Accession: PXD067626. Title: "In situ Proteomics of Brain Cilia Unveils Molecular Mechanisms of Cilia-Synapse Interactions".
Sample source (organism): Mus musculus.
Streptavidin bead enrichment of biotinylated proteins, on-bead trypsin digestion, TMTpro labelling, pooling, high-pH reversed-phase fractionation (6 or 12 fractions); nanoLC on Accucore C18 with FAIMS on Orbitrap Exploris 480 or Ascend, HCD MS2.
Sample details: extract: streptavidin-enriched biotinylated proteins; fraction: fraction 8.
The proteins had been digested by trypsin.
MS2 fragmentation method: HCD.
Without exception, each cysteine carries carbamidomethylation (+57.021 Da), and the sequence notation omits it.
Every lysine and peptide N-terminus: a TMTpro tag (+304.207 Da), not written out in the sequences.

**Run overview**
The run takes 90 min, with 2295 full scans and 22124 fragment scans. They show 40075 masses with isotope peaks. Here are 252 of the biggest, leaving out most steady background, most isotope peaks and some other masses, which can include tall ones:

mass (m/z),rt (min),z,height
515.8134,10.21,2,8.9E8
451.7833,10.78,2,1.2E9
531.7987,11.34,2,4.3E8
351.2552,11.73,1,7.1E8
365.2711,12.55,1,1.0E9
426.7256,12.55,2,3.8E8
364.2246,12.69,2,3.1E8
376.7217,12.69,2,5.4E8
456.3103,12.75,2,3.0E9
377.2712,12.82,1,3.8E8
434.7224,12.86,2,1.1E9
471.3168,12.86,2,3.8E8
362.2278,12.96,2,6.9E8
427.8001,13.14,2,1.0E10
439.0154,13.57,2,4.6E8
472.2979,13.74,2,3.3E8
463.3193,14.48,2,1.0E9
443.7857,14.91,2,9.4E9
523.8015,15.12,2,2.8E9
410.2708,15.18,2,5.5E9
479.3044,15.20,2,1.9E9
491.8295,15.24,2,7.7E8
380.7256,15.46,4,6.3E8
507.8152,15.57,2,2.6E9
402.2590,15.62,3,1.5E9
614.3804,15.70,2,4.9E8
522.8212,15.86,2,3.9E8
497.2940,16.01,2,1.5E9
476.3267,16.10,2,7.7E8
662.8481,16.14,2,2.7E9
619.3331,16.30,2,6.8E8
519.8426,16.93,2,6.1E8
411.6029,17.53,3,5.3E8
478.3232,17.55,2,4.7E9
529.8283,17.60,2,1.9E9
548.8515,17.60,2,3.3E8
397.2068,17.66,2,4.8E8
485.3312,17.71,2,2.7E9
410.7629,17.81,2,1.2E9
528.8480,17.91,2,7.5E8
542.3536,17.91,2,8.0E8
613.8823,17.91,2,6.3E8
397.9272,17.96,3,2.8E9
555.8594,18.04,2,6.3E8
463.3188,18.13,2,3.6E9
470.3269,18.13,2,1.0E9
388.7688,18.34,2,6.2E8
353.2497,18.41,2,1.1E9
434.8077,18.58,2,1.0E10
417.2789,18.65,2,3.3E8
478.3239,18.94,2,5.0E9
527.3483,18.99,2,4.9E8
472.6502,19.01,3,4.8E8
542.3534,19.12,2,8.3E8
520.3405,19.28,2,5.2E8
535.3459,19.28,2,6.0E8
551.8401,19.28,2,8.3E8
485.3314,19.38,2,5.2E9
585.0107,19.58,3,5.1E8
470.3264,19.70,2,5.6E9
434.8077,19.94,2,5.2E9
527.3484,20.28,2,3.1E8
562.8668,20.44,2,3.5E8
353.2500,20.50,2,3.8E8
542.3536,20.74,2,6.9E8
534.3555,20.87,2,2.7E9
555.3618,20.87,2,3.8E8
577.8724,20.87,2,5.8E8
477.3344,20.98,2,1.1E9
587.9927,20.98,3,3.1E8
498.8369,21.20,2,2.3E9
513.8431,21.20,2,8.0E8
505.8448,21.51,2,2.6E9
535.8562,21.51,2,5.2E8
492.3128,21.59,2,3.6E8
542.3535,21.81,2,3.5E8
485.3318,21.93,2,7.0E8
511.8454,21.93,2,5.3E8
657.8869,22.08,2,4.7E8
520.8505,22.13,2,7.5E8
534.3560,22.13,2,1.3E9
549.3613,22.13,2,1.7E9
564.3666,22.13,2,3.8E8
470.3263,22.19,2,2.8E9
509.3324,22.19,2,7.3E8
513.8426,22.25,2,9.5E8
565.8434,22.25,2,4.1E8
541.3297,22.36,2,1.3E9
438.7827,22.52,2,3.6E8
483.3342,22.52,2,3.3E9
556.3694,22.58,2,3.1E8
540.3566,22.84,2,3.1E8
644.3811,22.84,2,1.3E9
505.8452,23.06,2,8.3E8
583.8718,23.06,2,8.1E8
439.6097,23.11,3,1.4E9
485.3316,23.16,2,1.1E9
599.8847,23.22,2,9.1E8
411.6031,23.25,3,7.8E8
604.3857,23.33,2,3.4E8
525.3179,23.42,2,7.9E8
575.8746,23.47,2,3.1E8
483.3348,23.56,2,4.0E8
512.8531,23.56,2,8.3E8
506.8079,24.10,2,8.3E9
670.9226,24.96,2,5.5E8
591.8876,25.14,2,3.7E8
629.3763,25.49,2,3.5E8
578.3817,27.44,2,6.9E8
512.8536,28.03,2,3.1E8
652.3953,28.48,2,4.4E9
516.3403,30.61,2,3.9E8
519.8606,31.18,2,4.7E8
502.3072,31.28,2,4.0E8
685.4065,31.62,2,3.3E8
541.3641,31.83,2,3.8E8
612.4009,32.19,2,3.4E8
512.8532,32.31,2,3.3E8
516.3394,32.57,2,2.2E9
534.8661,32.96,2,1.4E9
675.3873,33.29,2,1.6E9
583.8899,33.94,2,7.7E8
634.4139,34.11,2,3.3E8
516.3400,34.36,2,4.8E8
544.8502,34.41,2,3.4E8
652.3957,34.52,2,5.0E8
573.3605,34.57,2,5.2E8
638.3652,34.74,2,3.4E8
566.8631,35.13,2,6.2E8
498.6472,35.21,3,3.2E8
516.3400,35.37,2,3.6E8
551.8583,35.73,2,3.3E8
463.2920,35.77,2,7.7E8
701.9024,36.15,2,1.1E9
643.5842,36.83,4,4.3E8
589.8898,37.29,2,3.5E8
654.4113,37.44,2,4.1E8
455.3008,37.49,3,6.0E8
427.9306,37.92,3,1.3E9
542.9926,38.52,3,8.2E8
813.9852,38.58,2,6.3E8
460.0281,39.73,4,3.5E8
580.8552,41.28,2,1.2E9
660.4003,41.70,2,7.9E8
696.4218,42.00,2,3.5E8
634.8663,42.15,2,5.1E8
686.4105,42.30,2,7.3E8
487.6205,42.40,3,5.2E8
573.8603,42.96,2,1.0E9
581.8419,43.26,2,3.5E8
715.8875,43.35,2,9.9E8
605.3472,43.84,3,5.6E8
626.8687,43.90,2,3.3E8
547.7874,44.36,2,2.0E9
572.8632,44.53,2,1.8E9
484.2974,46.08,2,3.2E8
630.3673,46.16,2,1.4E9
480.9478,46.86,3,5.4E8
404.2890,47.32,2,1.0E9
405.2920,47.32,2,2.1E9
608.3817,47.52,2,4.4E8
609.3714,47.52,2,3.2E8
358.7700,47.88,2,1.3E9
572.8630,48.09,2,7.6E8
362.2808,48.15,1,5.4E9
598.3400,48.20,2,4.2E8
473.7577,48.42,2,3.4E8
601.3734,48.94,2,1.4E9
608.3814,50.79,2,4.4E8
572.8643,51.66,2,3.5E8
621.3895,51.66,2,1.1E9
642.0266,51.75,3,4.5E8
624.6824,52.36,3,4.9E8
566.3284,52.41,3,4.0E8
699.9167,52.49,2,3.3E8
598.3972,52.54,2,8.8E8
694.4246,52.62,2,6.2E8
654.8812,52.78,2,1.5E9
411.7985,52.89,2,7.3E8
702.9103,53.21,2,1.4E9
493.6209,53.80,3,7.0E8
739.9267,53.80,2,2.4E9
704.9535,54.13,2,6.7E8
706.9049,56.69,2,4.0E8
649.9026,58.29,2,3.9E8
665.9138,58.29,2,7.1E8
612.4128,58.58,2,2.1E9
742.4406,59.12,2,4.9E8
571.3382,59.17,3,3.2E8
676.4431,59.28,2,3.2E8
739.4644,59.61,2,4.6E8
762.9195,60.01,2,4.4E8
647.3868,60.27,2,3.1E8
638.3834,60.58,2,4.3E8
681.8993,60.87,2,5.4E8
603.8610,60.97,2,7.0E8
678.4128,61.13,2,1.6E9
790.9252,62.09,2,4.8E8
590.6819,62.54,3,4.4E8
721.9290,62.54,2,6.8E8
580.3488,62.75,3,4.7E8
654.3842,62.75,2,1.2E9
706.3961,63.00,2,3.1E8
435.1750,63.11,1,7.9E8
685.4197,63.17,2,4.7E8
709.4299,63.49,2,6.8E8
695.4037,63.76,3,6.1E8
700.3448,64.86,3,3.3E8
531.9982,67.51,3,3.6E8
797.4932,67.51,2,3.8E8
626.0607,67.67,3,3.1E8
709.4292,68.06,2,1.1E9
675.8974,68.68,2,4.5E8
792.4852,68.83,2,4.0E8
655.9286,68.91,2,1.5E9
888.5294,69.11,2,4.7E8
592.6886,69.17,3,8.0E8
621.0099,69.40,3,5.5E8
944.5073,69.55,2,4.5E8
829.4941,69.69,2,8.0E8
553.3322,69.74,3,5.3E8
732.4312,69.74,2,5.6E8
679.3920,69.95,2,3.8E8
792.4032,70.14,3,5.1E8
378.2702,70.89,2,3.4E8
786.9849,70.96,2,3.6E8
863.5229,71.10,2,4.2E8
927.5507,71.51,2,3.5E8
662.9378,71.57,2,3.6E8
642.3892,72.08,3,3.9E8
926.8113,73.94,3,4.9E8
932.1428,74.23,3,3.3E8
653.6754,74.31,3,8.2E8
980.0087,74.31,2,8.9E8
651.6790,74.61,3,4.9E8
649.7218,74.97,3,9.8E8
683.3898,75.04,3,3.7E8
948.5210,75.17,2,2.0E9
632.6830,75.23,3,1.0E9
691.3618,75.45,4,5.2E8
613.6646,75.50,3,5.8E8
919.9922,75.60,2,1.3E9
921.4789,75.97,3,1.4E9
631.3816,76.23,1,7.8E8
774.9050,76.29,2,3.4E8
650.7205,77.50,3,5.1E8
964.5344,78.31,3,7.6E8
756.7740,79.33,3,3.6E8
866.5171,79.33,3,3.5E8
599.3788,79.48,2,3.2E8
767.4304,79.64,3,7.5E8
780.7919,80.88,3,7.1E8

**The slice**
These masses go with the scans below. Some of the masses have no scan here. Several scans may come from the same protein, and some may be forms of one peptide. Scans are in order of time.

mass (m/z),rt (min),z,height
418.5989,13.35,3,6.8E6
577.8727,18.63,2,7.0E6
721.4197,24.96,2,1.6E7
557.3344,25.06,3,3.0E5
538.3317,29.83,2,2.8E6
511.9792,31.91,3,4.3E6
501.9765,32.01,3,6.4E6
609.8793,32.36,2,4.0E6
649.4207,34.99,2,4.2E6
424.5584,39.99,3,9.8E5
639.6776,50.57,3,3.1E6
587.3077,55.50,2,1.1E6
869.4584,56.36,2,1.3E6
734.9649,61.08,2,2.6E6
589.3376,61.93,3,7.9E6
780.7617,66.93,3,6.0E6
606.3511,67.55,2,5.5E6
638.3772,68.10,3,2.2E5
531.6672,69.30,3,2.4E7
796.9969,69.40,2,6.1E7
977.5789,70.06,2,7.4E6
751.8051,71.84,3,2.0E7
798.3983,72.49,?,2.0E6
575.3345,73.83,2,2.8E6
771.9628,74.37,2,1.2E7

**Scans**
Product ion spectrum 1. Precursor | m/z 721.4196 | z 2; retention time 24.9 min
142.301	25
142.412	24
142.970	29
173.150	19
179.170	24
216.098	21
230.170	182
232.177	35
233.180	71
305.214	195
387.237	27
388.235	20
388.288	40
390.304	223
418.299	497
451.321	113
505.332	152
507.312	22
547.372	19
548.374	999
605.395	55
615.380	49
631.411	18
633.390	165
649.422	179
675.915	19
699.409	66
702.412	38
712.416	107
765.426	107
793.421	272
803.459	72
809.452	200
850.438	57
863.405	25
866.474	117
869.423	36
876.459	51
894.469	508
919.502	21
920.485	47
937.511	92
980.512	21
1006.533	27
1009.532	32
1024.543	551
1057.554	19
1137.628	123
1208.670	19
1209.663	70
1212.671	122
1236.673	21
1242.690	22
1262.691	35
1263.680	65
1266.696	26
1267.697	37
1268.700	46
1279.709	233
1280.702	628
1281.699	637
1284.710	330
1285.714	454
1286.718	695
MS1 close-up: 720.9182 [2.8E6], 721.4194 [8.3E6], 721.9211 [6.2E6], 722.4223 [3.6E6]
Marked peaks:
451.321: y1
548.374: y2
649.422: y3
809.452: y4
937.511: y5
1024.543: y6
418.299: b1
505.332: b2
633.390: b3
793.421: b4
894.469: b5
631.411: y3-18
919.502: y5-18
920.485: y5-17
1006.533: y6-18
615.380: b3-18
876.459: b5-18
390.304: a1
605.395: a3
765.426: a4
866.474: a5
712.416: precursor-18(2+)
216.098: internal-SQ
305.214: intact tag
Suggested sequence: ISQCTPK
Confidence: confident, 99%
Source protein: Malate dehydrogenase, mitochondrial (Mdh2, P08249)

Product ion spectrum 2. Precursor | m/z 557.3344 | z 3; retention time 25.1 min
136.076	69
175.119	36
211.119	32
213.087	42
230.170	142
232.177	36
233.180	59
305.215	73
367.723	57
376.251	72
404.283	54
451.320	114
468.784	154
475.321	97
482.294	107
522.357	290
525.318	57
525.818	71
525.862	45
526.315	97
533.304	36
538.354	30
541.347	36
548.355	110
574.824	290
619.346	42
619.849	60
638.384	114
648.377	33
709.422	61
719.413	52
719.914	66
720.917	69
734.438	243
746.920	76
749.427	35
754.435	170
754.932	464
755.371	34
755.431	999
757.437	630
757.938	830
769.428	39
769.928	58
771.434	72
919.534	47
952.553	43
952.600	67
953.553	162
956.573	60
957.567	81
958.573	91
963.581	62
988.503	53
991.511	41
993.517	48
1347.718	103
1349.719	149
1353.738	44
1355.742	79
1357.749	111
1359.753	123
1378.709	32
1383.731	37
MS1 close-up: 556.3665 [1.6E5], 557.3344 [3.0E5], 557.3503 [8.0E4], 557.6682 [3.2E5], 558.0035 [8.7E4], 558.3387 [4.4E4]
Marked peaks:
451.320: y1
522.357: y2
734.438: y4
367.723: y4(2+)
376.251: b1
475.321: b2
638.384: b3
709.422: b4
468.784: b6(2+)
574.824: b8(2+)
919.534: b6-17
136.076: imm Y
305.215: intact tag
Suggested sequence: AVYAARPDAK
Confidence: confident, 99%
Source protein: Alpha-adducin (Add1, Q9QYC0)

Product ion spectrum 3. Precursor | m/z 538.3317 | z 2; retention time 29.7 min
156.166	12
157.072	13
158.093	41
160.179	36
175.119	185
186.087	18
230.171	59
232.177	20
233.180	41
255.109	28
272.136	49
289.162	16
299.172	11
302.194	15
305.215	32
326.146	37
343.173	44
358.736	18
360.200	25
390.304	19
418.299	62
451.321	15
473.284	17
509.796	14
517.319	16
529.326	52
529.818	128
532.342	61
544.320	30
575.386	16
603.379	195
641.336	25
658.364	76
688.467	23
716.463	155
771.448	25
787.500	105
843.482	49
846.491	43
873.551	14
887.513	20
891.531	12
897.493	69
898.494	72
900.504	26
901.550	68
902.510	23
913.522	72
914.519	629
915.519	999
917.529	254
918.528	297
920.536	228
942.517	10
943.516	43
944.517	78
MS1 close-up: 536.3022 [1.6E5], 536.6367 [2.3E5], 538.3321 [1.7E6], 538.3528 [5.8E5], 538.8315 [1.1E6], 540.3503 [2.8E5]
Marked peaks:
175.119: y1
289.162: y2
360.200: y3
473.284: y4
544.320: y5
658.364: y6
418.299: b1
532.342: b2
603.379: b3
716.463: b4
787.500: b5
901.550: b6
158.093: y1-17
272.136: y2-17
343.173: y3-17
641.336: y6-17
390.304: a1
575.386: a3
688.467: a4
873.551: a6
529.326: precursor-18(2+)
529.818: precursor-17(2+)
299.172: internal-NAI
305.215: intact tag
Suggested sequence: LNAIANR
Confidence: confident, 99%
Source protein: Phosphatidylinositol-3,5-bisphosphate 3-phosphatase MTMR6 (Mtmr6, Q8VE11)

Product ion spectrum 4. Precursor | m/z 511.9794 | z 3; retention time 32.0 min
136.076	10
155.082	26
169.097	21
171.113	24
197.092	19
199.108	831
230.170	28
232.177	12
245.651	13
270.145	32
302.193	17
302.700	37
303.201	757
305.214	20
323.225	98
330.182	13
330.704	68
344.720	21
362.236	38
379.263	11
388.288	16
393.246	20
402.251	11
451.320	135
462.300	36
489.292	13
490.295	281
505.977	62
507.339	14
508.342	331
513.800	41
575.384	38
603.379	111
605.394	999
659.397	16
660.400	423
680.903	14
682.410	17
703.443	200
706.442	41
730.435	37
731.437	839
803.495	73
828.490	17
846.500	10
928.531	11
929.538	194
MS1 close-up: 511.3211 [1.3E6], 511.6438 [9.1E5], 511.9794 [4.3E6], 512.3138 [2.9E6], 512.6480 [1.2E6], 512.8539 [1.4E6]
Marked peaks: none
Suggested sequence: unassigned

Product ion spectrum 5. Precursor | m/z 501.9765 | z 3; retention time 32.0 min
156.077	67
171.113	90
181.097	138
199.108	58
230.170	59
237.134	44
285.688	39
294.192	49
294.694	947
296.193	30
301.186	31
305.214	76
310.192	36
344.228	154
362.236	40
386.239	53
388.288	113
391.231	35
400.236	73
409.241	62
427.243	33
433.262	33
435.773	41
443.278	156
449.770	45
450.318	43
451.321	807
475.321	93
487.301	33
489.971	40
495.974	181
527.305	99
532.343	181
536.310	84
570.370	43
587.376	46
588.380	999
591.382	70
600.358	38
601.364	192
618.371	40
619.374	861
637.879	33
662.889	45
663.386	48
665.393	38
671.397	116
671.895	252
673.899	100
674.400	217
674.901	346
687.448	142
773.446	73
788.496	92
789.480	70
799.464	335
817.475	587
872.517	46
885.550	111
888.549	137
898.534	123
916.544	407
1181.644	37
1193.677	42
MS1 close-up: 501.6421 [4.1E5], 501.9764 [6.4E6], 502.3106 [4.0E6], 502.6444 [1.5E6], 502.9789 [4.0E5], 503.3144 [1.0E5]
Marked peaks:
451.321: y1
588.380: y2
294.694: y2(2+)
687.448: y3
344.228: y3(2+)
788.496: y4
885.550: y5
443.278: y5(2+)
362.236: b1
475.321: b2
532.343: b3
619.374: b4
817.475: b6
916.544: b7
527.305: b8(2+)
570.370: y2-18
386.239: y4-17(2+)
601.364: b4-18
799.464: b6-18
898.534: b7-18
591.382: a4
789.480: a6
888.549: a7
495.974: precursor-18(3+)
171.113: internal-LG
181.097: internal-PT-18
199.108: internal-PT
237.134: internal-VH
305.214: intact tag
Suggested sequence: GLGSPTVHK
Confidence: confident, 99%
Source protein: Fibroblast growth factor receptor 3 (Fgfr3, Q61851)

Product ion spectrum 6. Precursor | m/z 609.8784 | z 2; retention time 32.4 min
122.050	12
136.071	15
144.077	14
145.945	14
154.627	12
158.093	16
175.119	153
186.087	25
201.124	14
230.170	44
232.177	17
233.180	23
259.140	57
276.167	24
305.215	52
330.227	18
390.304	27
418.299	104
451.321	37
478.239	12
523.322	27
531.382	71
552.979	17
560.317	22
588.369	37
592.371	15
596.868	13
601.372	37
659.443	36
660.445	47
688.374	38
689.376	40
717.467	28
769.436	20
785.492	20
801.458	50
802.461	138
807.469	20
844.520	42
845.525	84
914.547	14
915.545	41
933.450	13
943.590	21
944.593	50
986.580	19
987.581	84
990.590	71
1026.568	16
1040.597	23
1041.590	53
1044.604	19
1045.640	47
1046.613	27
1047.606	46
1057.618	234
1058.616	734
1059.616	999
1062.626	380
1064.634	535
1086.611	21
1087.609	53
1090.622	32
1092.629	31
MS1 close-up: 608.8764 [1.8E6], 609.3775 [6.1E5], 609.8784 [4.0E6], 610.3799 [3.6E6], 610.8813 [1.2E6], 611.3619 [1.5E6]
Marked peaks:
175.119: y1
276.167: y2
560.317: y5
688.374: y6
801.458: y7
418.299: b1
531.382: b2
659.443: b3
844.520: b5
943.590: b6
158.093: y1-17
259.140: y2-17
390.304: a1
305.215: intact tag
Suggested sequence: LIQGQVTR
Confidence: probable, 90%
Source protein: Ecotropic viral integration site 5 like (Evi5l, H3BKQ3)

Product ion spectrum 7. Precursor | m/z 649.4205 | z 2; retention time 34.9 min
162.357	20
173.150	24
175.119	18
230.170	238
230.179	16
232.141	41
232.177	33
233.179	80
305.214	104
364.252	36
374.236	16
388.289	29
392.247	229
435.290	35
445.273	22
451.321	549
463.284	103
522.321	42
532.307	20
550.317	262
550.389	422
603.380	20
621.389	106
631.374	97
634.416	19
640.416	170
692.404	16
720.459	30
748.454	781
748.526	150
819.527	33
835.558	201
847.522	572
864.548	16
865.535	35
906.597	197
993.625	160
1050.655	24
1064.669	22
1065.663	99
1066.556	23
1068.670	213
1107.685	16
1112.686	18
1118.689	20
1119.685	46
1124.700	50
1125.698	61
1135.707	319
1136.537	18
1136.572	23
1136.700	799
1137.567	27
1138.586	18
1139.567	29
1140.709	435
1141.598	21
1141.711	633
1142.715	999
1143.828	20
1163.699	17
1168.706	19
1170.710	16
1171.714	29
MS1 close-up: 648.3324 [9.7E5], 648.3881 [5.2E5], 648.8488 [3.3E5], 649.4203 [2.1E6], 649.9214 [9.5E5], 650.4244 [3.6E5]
Marked peaks:
451.321: y1
550.389: y2
748.526: y4
835.558: y5
906.597: y6
392.247: b1
463.284: b2
550.317: b3
748.454: b5
847.522: b6
445.273: b2-18
532.307: b3-18
631.374: b4-18
364.252: a1
435.290: a2
522.321: a3
720.459: a5
819.527: a6
640.416: precursor-18(2+)
305.214: intact tag
Suggested sequence: SASVVVK
Confidence: probable, 95%
Source protein: Dihydropteridine reductase (Qdpr, Q8BVI4) (or a close relative)

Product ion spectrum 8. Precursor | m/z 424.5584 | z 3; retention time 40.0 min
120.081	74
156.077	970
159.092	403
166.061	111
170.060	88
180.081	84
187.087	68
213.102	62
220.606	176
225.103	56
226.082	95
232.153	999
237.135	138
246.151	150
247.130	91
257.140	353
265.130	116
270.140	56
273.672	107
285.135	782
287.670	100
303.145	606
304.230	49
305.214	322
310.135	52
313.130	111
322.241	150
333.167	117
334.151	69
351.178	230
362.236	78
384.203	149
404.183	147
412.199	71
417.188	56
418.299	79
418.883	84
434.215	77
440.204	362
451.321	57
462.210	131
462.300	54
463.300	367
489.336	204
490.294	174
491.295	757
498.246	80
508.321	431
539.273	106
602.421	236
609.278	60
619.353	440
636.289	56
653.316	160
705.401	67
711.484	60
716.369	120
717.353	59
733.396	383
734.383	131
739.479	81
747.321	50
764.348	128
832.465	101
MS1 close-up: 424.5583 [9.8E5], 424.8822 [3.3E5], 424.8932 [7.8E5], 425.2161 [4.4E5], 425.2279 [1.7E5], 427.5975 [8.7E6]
Marked peaks:
156.077: y1
303.145: y2
440.204: y3
220.606: y3(2+)
539.273: y4
270.140: y4(2+)
653.316: y5
491.295: b1
619.353: b2
733.396: b3
832.465: b4
285.135: y2-18
636.289: y5-17
764.348: y6-17
716.369: b3-17
463.300: a1
705.401: a3
418.883: precursor-17(3+)
237.135: internal-VH
351.178: internal-NVH
384.203: internal-VHF
498.246: internal-NVHF
120.081: imm F
159.092: imm W
305.214: intact tag
Suggested sequence: WQNVHFH
Confidence: confident, 99%
Source protein: Calcium/calmodulin-dependent protein kinase type II subunit beta (Camk2b, P28652) (or a close relative)

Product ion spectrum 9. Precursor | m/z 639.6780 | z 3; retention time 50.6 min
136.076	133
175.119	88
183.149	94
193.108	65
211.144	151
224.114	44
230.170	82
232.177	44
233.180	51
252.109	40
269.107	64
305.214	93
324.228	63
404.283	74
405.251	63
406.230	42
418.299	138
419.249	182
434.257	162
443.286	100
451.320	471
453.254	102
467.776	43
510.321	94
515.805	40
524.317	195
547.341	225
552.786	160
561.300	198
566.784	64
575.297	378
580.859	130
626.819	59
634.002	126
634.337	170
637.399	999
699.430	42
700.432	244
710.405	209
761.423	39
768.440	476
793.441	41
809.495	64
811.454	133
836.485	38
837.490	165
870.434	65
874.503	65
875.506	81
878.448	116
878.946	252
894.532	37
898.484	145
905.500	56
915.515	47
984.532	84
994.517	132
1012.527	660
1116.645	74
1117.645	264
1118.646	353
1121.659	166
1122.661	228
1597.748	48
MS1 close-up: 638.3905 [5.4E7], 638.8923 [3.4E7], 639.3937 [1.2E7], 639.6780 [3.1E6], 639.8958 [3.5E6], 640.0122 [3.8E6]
Marked peaks:
451.320: y1
637.399: y2
768.440: y3
905.500: y4
453.254: y4(2+)
434.257: b1
547.341: b2
710.405: b3
811.454: b4
898.484: b5
1012.527: b6
575.297: b7(2+)
793.441: b4-18
994.517: b6-18
566.784: b7-17(2+)
984.532: a6
634.002: precursor-17(3+)
224.114: internal-NH-28
252.109: internal-NH
269.107: internal-HM
136.076: imm Y
305.214: intact tag
634.337: precursor-17(3+)+i
Suggested sequence: EIYTSNHMWK
Confidence: confident, 99%
Source protein: Inositol 1,4,5-trisphosphate-gated calcium channel ITPR1 (Itpr1, P11881)

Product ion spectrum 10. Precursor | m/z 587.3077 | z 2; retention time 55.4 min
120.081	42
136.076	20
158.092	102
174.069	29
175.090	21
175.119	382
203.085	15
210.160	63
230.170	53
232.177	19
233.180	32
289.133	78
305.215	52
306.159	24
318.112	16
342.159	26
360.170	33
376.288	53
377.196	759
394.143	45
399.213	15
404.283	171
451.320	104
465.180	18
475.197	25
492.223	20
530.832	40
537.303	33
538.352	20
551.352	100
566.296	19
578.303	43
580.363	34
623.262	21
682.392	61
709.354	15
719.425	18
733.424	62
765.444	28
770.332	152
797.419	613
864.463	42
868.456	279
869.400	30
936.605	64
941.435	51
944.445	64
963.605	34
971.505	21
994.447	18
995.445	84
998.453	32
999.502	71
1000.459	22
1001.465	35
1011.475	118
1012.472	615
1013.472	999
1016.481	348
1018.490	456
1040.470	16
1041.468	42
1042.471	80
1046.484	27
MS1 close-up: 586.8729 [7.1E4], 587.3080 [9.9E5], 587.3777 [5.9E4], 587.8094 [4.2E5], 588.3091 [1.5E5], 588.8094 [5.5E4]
Marked peaks:
175.119: y1
306.159: y2
377.196: y3
492.223: y4
623.262: y5
770.332: y6
404.283: b1
551.352: b2
682.392: b3
797.419: b4
868.456: b5
999.502: b6
158.092: y1-17
289.133: y2-17
360.170: y3-17
475.197: y4-17
376.288: a1
971.505: a6
578.303: precursor-18(2+)
175.090: internal-AM-28
203.085: internal-AM
318.112: internal-MDA
394.143: internal-FMD
465.180: internal-FMDA
120.081: imm F
305.215: intact tag
Suggested sequence: VFMDAMR
Confidence: confident, 99%
Source protein: DnaJ heat shock protein family (Hsp40) member C13 (Dnajc13, D4AFX7)

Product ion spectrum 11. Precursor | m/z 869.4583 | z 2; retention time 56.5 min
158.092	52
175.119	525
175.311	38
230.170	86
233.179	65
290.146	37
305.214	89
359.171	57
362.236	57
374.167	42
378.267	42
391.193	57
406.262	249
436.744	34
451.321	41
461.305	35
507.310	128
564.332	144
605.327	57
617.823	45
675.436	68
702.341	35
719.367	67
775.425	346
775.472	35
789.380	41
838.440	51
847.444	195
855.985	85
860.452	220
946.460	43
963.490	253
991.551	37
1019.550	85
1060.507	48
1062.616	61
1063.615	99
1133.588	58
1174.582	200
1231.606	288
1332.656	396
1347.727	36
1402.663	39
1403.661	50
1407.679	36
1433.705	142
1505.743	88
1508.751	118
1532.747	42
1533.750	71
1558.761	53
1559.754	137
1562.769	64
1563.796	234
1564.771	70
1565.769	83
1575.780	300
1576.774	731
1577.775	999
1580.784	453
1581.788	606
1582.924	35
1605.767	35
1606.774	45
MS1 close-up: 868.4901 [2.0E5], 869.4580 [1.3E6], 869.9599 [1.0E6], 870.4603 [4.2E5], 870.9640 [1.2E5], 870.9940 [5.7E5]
Marked peaks:
175.119: y1
290.146: y2
391.193: y3
605.327: y5
719.367: y6
963.490: y8
1174.582: y10
1231.606: y11
1332.656: y12
406.262: b1
507.310: b2
564.332: b3
775.425: b5
1019.550: b7
1133.588: b8
1347.727: b10
1563.796: b12
158.092: y1-17
374.167: y3-17
702.341: y6-17
946.460: y8-17
1060.507: y9-17
378.267: a1
991.551: a7
860.452: precursor-18(2+)
359.171: internal-NPF
305.214: intact tag
Suggested sequence: TTGPNPFNTLTDR
Confidence: confident, 99%
Source protein: Alpha-adducin (Add1, Q9QYC0)

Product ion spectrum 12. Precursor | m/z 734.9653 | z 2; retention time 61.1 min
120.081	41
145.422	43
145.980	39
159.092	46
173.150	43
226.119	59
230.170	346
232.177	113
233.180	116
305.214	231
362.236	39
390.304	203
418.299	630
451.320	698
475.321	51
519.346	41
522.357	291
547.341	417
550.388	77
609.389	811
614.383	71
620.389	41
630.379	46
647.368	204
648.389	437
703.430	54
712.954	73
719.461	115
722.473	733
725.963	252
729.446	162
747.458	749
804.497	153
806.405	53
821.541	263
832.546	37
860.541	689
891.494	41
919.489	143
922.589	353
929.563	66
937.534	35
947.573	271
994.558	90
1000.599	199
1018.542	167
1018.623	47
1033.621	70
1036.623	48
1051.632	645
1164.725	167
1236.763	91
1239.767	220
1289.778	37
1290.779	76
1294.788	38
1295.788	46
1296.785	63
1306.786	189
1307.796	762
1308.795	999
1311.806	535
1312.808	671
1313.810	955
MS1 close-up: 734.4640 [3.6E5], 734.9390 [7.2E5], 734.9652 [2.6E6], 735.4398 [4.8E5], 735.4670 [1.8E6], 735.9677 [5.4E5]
Marked peaks:
451.320: y1
522.357: y2
609.389: y3
722.473: y4
821.541: y5
922.589: y6
1051.632: y7
418.299: b1
547.341: b2
648.389: b3
747.458: b4
860.541: b5
947.573: b6
1033.621: y7-18
630.379: b3-18
729.446: b4-18
929.563: b6-18
1000.599: b7-18
390.304: a1
519.346: a2
620.389: a3
719.461: a4
832.546: a5
725.963: precursor-18(2+)
305.214: intact tag
Suggested sequence: IETVISAK
Confidence: confident, 99%
Source protein: Tetraspanin-2 (Tspan2, Q922J6)

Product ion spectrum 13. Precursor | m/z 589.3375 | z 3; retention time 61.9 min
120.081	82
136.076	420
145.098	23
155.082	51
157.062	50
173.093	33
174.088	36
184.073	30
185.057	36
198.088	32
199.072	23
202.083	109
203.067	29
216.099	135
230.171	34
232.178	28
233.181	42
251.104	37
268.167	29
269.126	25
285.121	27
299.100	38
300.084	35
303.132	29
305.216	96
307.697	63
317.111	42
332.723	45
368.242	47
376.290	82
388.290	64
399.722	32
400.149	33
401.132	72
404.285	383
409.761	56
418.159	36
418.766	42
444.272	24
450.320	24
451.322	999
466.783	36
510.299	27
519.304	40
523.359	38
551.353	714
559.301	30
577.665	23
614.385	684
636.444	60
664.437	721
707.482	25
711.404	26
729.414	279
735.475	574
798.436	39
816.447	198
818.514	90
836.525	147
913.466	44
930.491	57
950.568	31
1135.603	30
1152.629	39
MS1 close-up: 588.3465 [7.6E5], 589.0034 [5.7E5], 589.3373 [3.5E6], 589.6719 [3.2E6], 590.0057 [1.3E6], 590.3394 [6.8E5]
Marked peaks:
451.322: y1
614.385: y2
307.697: y2(2+)
729.414: y3
816.447: y4
930.491: y5
404.285: b1
551.353: b2
664.437: b3
735.475: b4
836.525: b5
950.568: b6
1152.629: b8
711.404: y3-18
798.436: y4-18
399.722: y4-18(2+)
913.466: y5-17
818.514: b5-18
1135.603: b8-17
376.290: a1
523.359: a2
636.444: a3
707.482: a4
145.098: internal-AT-28
155.082: internal-AT-18
173.093: internal-AT
174.088: internal-NS-28
184.073: internal-NS-18
185.057: internal-SD-18
198.088: internal-TN-18
202.083: internal-NS
203.067: internal-SD
216.099: internal-TN
285.121: internal-TNS-18
299.100: internal-NSD-18
303.132: internal-TNS
317.111: internal-NSD
418.159: internal-TNSD
120.081: imm F
136.076: imm Y
305.216: intact tag
Suggested sequence: VFLATNSDYK
Confidence: confident, 99%
Source protein: Cytosolic purine 5'-nucleotidase (Nt5c2, Q3V1L4)

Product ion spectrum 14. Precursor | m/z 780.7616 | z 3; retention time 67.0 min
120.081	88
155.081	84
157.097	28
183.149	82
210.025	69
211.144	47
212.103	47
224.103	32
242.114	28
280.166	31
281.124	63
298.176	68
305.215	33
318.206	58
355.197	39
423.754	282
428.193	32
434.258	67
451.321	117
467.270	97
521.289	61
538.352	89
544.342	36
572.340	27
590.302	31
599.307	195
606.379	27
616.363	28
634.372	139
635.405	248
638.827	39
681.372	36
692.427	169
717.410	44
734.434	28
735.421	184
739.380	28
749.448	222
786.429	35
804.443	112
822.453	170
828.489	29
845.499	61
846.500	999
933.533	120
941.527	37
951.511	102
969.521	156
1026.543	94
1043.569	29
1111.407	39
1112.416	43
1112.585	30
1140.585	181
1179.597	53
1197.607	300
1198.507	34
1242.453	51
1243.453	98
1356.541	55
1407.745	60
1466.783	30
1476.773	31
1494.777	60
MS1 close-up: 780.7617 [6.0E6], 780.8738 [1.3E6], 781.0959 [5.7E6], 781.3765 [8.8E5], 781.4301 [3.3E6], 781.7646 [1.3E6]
Marked peaks:
451.321: y1
538.352: y2
635.405: y3
318.206: y3(2+)
692.427: y4
749.448: y5
846.500: y6
423.754: y6(2+)
933.533: y7
467.270: y7(2+)
572.340: y9(2+)
434.258: b1
521.289: b2
634.372: b3
735.421: b4
822.453: b5
969.521: b6
1026.543: b7
1140.585: b8
1197.607: b9
1407.745: b11
1494.777: b12
828.489: y6-18
616.363: b3-18
717.410: b4-18
804.443: b5-18
951.511: b6-18
1179.597: b9-18
1476.773: b12-18
606.379: a3
941.527: a6
1112.585: a8
1466.783: a12
155.081: internal-GP
183.149: internal-PL-28
211.144: internal-PL
212.103: internal-PGG
224.103: internal-SPG-18
242.114: internal-SPG
280.166: internal-PLS-18
298.176: internal-PLS
355.197: internal-GPLS
120.081: imm F
305.215: intact tag
Suggested sequence: ESLTSFGNGPLSPGGPSK
Confidence: confident, 99%
Source protein: Inositol 1,4,5-trisphosphate-gated calcium channel ITPR1 (Itpr1, P11881)

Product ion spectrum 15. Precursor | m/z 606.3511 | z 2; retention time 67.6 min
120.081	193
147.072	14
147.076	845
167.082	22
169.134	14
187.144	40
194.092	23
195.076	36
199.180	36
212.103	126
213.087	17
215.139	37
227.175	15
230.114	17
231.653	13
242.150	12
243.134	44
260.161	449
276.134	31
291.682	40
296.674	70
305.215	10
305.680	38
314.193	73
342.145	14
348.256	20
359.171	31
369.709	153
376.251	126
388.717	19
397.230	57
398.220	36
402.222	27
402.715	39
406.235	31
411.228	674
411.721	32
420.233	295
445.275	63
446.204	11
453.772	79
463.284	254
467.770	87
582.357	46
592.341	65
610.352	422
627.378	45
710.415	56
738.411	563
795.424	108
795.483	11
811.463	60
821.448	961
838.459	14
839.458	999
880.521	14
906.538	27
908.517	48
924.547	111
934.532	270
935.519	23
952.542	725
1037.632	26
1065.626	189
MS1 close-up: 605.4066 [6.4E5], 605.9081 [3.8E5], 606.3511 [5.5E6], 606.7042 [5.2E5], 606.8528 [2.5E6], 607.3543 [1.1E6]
Marked peaks:
147.076: y1
260.161: y2
376.251: b1
463.284: b2
610.352: b3
738.411: b4
839.458: b5
952.542: b6
1065.626: b7
242.150: y2-18
243.134: y2-17
445.275: b2-18
592.341: b3-18
821.448: b5-18
934.532: b6-18
935.519: b6-17
348.256: a1
582.357: a3
710.415: a4
811.463: a5
924.547: a6
1037.632: a7
187.144: internal-TL-28
199.180: internal-LI-28
212.103: internal-QT-18
215.139: internal-TL
227.175: internal-LI
230.114: internal-QT
276.134: internal-FQ
120.081: imm F
305.215: intact tag
Suggested sequence: ASFQTLIQ
Confidence: confident, 99%
Source protein: Inositol 1,4,5-trisphosphate-gated calcium channel ITPR1 (Itpr1, P11881)

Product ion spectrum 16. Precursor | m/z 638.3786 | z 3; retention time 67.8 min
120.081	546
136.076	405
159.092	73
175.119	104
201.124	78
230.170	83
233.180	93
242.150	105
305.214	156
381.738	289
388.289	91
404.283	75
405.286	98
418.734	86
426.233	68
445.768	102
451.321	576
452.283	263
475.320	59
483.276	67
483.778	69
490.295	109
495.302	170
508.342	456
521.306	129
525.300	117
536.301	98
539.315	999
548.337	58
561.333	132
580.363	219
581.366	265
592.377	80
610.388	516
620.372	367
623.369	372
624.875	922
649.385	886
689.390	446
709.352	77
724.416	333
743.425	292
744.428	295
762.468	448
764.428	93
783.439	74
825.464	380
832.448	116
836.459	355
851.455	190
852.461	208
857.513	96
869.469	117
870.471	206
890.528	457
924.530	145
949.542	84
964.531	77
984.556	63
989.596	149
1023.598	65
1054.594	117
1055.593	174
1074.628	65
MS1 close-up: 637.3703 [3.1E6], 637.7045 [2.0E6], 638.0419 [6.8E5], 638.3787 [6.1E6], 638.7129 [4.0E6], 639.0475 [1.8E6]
Marked peaks:
451.321: y1
508.342: y2
623.369: y3
724.416: y4
825.464: y5
924.530: y6
1023.598: y7
536.301: b3
649.385: b4
762.468: b5
890.528: b6
989.596: b7
305.214: intact tag
Suggested sequence: SGSLIQVVTTDGK
Confidence: confident, 99%
Source protein: Dihydropteridine reductase (Qdpr, Q8BVI4)

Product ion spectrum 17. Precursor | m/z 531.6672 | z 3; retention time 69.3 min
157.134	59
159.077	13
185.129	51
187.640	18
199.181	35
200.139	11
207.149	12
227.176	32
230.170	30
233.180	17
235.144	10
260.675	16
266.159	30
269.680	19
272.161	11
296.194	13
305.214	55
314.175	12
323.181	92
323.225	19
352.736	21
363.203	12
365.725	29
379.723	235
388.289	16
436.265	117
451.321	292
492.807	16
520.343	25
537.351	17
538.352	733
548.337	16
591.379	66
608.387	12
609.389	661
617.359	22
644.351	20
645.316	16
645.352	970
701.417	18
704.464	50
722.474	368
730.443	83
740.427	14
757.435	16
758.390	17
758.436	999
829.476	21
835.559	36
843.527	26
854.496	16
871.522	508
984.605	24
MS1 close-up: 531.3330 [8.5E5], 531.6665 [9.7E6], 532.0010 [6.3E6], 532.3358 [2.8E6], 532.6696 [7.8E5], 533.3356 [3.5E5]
Marked peaks:
451.321: y1
538.352: y2
269.680: y2(2+)
609.389: y3
722.474: y4
835.559: y5
645.352: b3
758.436: b4
871.522: b5
984.605: b6
520.343: y2-18
260.675: y2-18(2+)
591.379: y3-18
296.194: y3-18(2+)
704.464: y4-18
352.736: y4-18(2+)
740.427: b4-18
854.496: b5-17
617.359: a3
730.443: a4
843.527: a5
157.134: internal-LA-28
159.077: internal-AS
185.129: internal-LA
199.181: internal-LL-28
227.176: internal-LL
272.161: internal-LAS
305.214: intact tag
Suggested sequence: PENLLLASK
Confidence: confident, 99%
Source protein: Calcium/calmodulin-dependent protein kinase type II subunit beta (Camk2b, P28652) (or a close relative)

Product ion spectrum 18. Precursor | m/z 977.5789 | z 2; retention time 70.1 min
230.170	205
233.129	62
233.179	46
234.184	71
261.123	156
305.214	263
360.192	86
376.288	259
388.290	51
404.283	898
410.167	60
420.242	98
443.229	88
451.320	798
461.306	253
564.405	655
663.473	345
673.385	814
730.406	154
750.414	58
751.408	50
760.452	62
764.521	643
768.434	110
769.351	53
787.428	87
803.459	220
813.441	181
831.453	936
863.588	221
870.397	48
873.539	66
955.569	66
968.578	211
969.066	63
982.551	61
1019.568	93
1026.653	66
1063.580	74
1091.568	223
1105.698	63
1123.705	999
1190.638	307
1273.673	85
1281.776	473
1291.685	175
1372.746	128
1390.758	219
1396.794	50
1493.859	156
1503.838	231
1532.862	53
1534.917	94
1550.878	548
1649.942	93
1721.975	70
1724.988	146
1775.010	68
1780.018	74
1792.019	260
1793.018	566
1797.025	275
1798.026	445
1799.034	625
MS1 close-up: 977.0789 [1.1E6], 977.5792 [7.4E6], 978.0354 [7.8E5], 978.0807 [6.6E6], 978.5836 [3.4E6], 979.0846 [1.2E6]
Marked peaks:
451.320: y1
564.405: y2
663.473: y3
764.521: y4
863.588: y5
1026.653: y6
1123.705: y7
1281.776: y9
1396.794: y10
1493.859: y11
1550.878: y12
404.283: b1
461.306: b2
673.385: b4
730.406: b5
831.453: b6
1091.568: b8
1190.638: b9
1291.685: b10
1390.758: b11
1503.838: b12
1105.698: y7-18
1532.862: y12-18
813.441: b6-18
1273.673: b10-18
1372.746: b11-18
376.288: a1
803.459: a6
1063.580: a8
968.578: precursor-18(2+)
969.066: precursor-17(2+)
233.129: internal-PY-28
261.123: internal-PY
360.192: internal-PYV
305.214: intact tag
Suggested sequence: VGPDGTPYVTVLK
Confidence: confident, 99%
Source protein: Fibroblast growth factor receptor 3 (Fgfr3, Q61851)

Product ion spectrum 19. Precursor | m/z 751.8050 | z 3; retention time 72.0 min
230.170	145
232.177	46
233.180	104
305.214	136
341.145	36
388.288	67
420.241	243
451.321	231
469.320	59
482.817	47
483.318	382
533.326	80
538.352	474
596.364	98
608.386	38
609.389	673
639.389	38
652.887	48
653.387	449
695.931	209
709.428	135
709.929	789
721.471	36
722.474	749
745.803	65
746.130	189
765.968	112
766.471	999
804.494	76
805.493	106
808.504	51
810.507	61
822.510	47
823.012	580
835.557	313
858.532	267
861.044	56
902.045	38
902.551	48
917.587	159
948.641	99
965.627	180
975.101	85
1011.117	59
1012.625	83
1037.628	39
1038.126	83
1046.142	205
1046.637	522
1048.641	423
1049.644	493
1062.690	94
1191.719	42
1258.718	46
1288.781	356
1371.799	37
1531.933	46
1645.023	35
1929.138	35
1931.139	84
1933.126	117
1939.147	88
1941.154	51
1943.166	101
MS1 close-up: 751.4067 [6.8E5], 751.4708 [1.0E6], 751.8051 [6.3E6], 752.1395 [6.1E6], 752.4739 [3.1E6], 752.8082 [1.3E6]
Against scan 17, the neutral mass is about 660.41 Da heavier. Recurring here: scan 17's y1, y2, y3, y4 and y5. Moved by the same mass: that scan's b5 to 1531.933 (b8 here), b6 to 1645.023 (b9 here).
Marked peaks:
451.321: y1
538.352: y2
609.389: y3
722.474: y4
835.557: y5
948.641: y6
1288.781: y9
861.044: y10(2+)
917.587: y11(2+)
420.241: b1
533.326: b2
965.627: b3
483.318: b3(2+)
1062.690: b4
1191.719: b5
596.364: b5(2+)
653.387: b6(2+)
709.929: b7(2+)
1531.933: b8
766.471: b8(2+)
1645.023: b9
823.012: b9(2+)
858.532: b10(2+)
902.045: b11(2+)
745.803: precursor-18(3+)
746.130: precursor-17(3+)
341.145: internal-PEN
305.214: intact tag
902.551: b11(2+)+i
Suggested sequence: DLKPENLLLASK
Confidence: confident, 99%
Source protein: Calcium/calmodulin-dependent protein kinase type II subunit beta (Camk2b, P28652) (or a close relative)

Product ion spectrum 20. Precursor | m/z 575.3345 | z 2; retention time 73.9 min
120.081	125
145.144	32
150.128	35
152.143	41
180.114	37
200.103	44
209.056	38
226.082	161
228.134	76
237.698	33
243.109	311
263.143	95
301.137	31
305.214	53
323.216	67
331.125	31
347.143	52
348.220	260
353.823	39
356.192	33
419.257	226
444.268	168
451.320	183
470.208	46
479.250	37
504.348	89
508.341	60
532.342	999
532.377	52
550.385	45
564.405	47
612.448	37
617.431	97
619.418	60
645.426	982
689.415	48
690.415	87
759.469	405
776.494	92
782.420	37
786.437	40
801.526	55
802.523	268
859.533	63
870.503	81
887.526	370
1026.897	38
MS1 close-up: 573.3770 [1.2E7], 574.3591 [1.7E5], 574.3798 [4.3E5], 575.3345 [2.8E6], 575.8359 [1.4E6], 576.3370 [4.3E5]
Marked peaks:
263.143: y2
419.257: b1
532.342: b2
645.426: b3
759.469: b4
887.526: b5
870.503: b5-17
504.348: a2
617.431: a3
859.533: a5
228.134: internal-IN
243.109: internal-NQ
356.192: internal-INQ
305.214: intact tag
Suggested sequence: NLINQML
Confidence: probable, 95%
Source protein: Calcium/calmodulin-dependent protein kinase type II subunit beta (Camk2b, P28652) (or a close relative)

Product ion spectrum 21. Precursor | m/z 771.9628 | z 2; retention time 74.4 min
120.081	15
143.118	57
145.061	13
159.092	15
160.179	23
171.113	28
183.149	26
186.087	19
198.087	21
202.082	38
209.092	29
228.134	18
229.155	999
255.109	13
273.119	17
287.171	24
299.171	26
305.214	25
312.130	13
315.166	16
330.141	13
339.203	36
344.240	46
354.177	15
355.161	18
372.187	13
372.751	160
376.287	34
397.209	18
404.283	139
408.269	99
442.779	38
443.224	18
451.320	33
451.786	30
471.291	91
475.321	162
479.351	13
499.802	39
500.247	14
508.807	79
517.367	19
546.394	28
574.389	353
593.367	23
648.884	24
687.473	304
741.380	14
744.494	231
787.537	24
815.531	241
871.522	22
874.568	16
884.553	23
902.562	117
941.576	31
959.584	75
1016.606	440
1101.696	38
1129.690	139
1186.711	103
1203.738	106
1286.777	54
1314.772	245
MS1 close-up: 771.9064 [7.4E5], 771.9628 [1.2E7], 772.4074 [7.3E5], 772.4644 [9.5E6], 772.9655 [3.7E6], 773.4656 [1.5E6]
Marked peaks:
229.155: y2
404.283: b1
475.321: b2
574.389: b3
687.473: b4
744.494: b5
815.531: b6
902.562: b7
959.584: b8
1016.606: b9
1129.690: b10
1186.711: b11
1314.772: b12
339.203: y3-18
397.209: y4-17
884.553: b7-18
941.576: b8-18
376.287: a1
546.394: a3
787.537: a6
874.568: a7
1101.696: a10
1286.777: a12
143.118: internal-AV-28
145.061: internal-SG
171.113: internal-AV
186.087: internal-GQ
202.082: internal-SGG
228.134: internal-GGI
273.119: internal-GASG
299.171: internal-IGQ
315.166: internal-SGGI
305.214: intact tag
Suggested sequence: VAVLGASGGIGQPL
Confidence: confident, 99%
Source protein: Malate dehydrogenase, mitochondrial (Mdh2, P08249)

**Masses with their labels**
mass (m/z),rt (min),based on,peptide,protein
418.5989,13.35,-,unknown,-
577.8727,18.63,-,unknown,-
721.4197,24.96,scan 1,ISQCTPK,Mdh2
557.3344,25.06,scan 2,AVYAARPDAK,Add1
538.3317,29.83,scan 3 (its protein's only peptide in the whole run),LNAIANR,Mtmr6 (rests on one peptide)
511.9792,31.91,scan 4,unknown,-
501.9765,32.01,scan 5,GLGSPTVHK,Fgfr3
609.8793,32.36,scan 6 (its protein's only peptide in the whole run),LIQGQVTR,Evi5l (rests on one peptide)
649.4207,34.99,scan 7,SASVVVK,Qdpr (or a close relative)
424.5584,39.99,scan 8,WQNVHFH,Camk2b (or a close relative)
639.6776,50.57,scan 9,EIYTSNHMWK,Itpr1
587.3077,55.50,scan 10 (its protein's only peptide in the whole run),VFMDAMR,Dnajc13 (rests on one peptide)
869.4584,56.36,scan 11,TTGPNPFNTLTDR,Add1
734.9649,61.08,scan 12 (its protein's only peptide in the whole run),IETVISAK,Tspan2 (rests on one peptide)
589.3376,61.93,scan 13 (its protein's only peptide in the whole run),VFLATNSDYK,Nt5c2 (rests on one peptide)
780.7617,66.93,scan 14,ESLTSFGNGPLSPGGPSK,Itpr1
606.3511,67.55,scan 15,ASFQTLIQ,Itpr1
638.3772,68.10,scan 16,SGSLIQVVTTDGK,Qdpr
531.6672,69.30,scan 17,PENLLLASK,Camk2b (or a close relative)
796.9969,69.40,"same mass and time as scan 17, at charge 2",PENLLLASK,Camk2b (or a close relative)
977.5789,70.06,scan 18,VGPDGTPYVTVLK,Fgfr3
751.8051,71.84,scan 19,DLKPENLLLASK,Camk2b (or a close relative)
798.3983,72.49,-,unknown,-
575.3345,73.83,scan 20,NLINQML,Camk2b (or a close relative)
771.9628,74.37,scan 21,VAVLGASGGIGQPL,Mdh2

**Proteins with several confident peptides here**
- Scans 1 and 21: 2 peptides of Malate dehydrogenase, mitochondrial (Mdh2, P08249). These scans cover residues 27-40 and 209-215 of its 338 residues.
- Scans 2 and 11: 2 peptides of Alpha-adducin (Add1, Q9QYC0). These scans cover residues 226-235 and 558-570 of its 735 residues.
- Scans 5 and 18: 2 peptides of Fibroblast growth factor receptor 3 (Fgfr3, Q61851). These scans cover residues 292-304 and 399-407 of its 801 residues.
- Scans 7 and 16: 2 peptides of Dihydropteridine reductase (Qdpr, Q8BVI4). These scans cover residues 46-52 and 221-233 of its 241 residues. 1 of the peptides could also come from a close relative.
- Scans 8, 17, 19 and 20: 4 peptides of Calcium/calmodulin-dependent protein kinase type II subunit beta (Camk2b, P28652). These scans cover residues 136-147, 247-253 and 526-532 of its 542 residues. Each could also come from a close relative.
- Scans 9, 14 and 15: 3 peptides of Inositol 1,4,5-trisphosphate-gated calcium channel ITPR1 (Itpr1, P11881). These scans cover residues 1349-1356, 1439-1448 and 1754-1771 of its 2749 residues.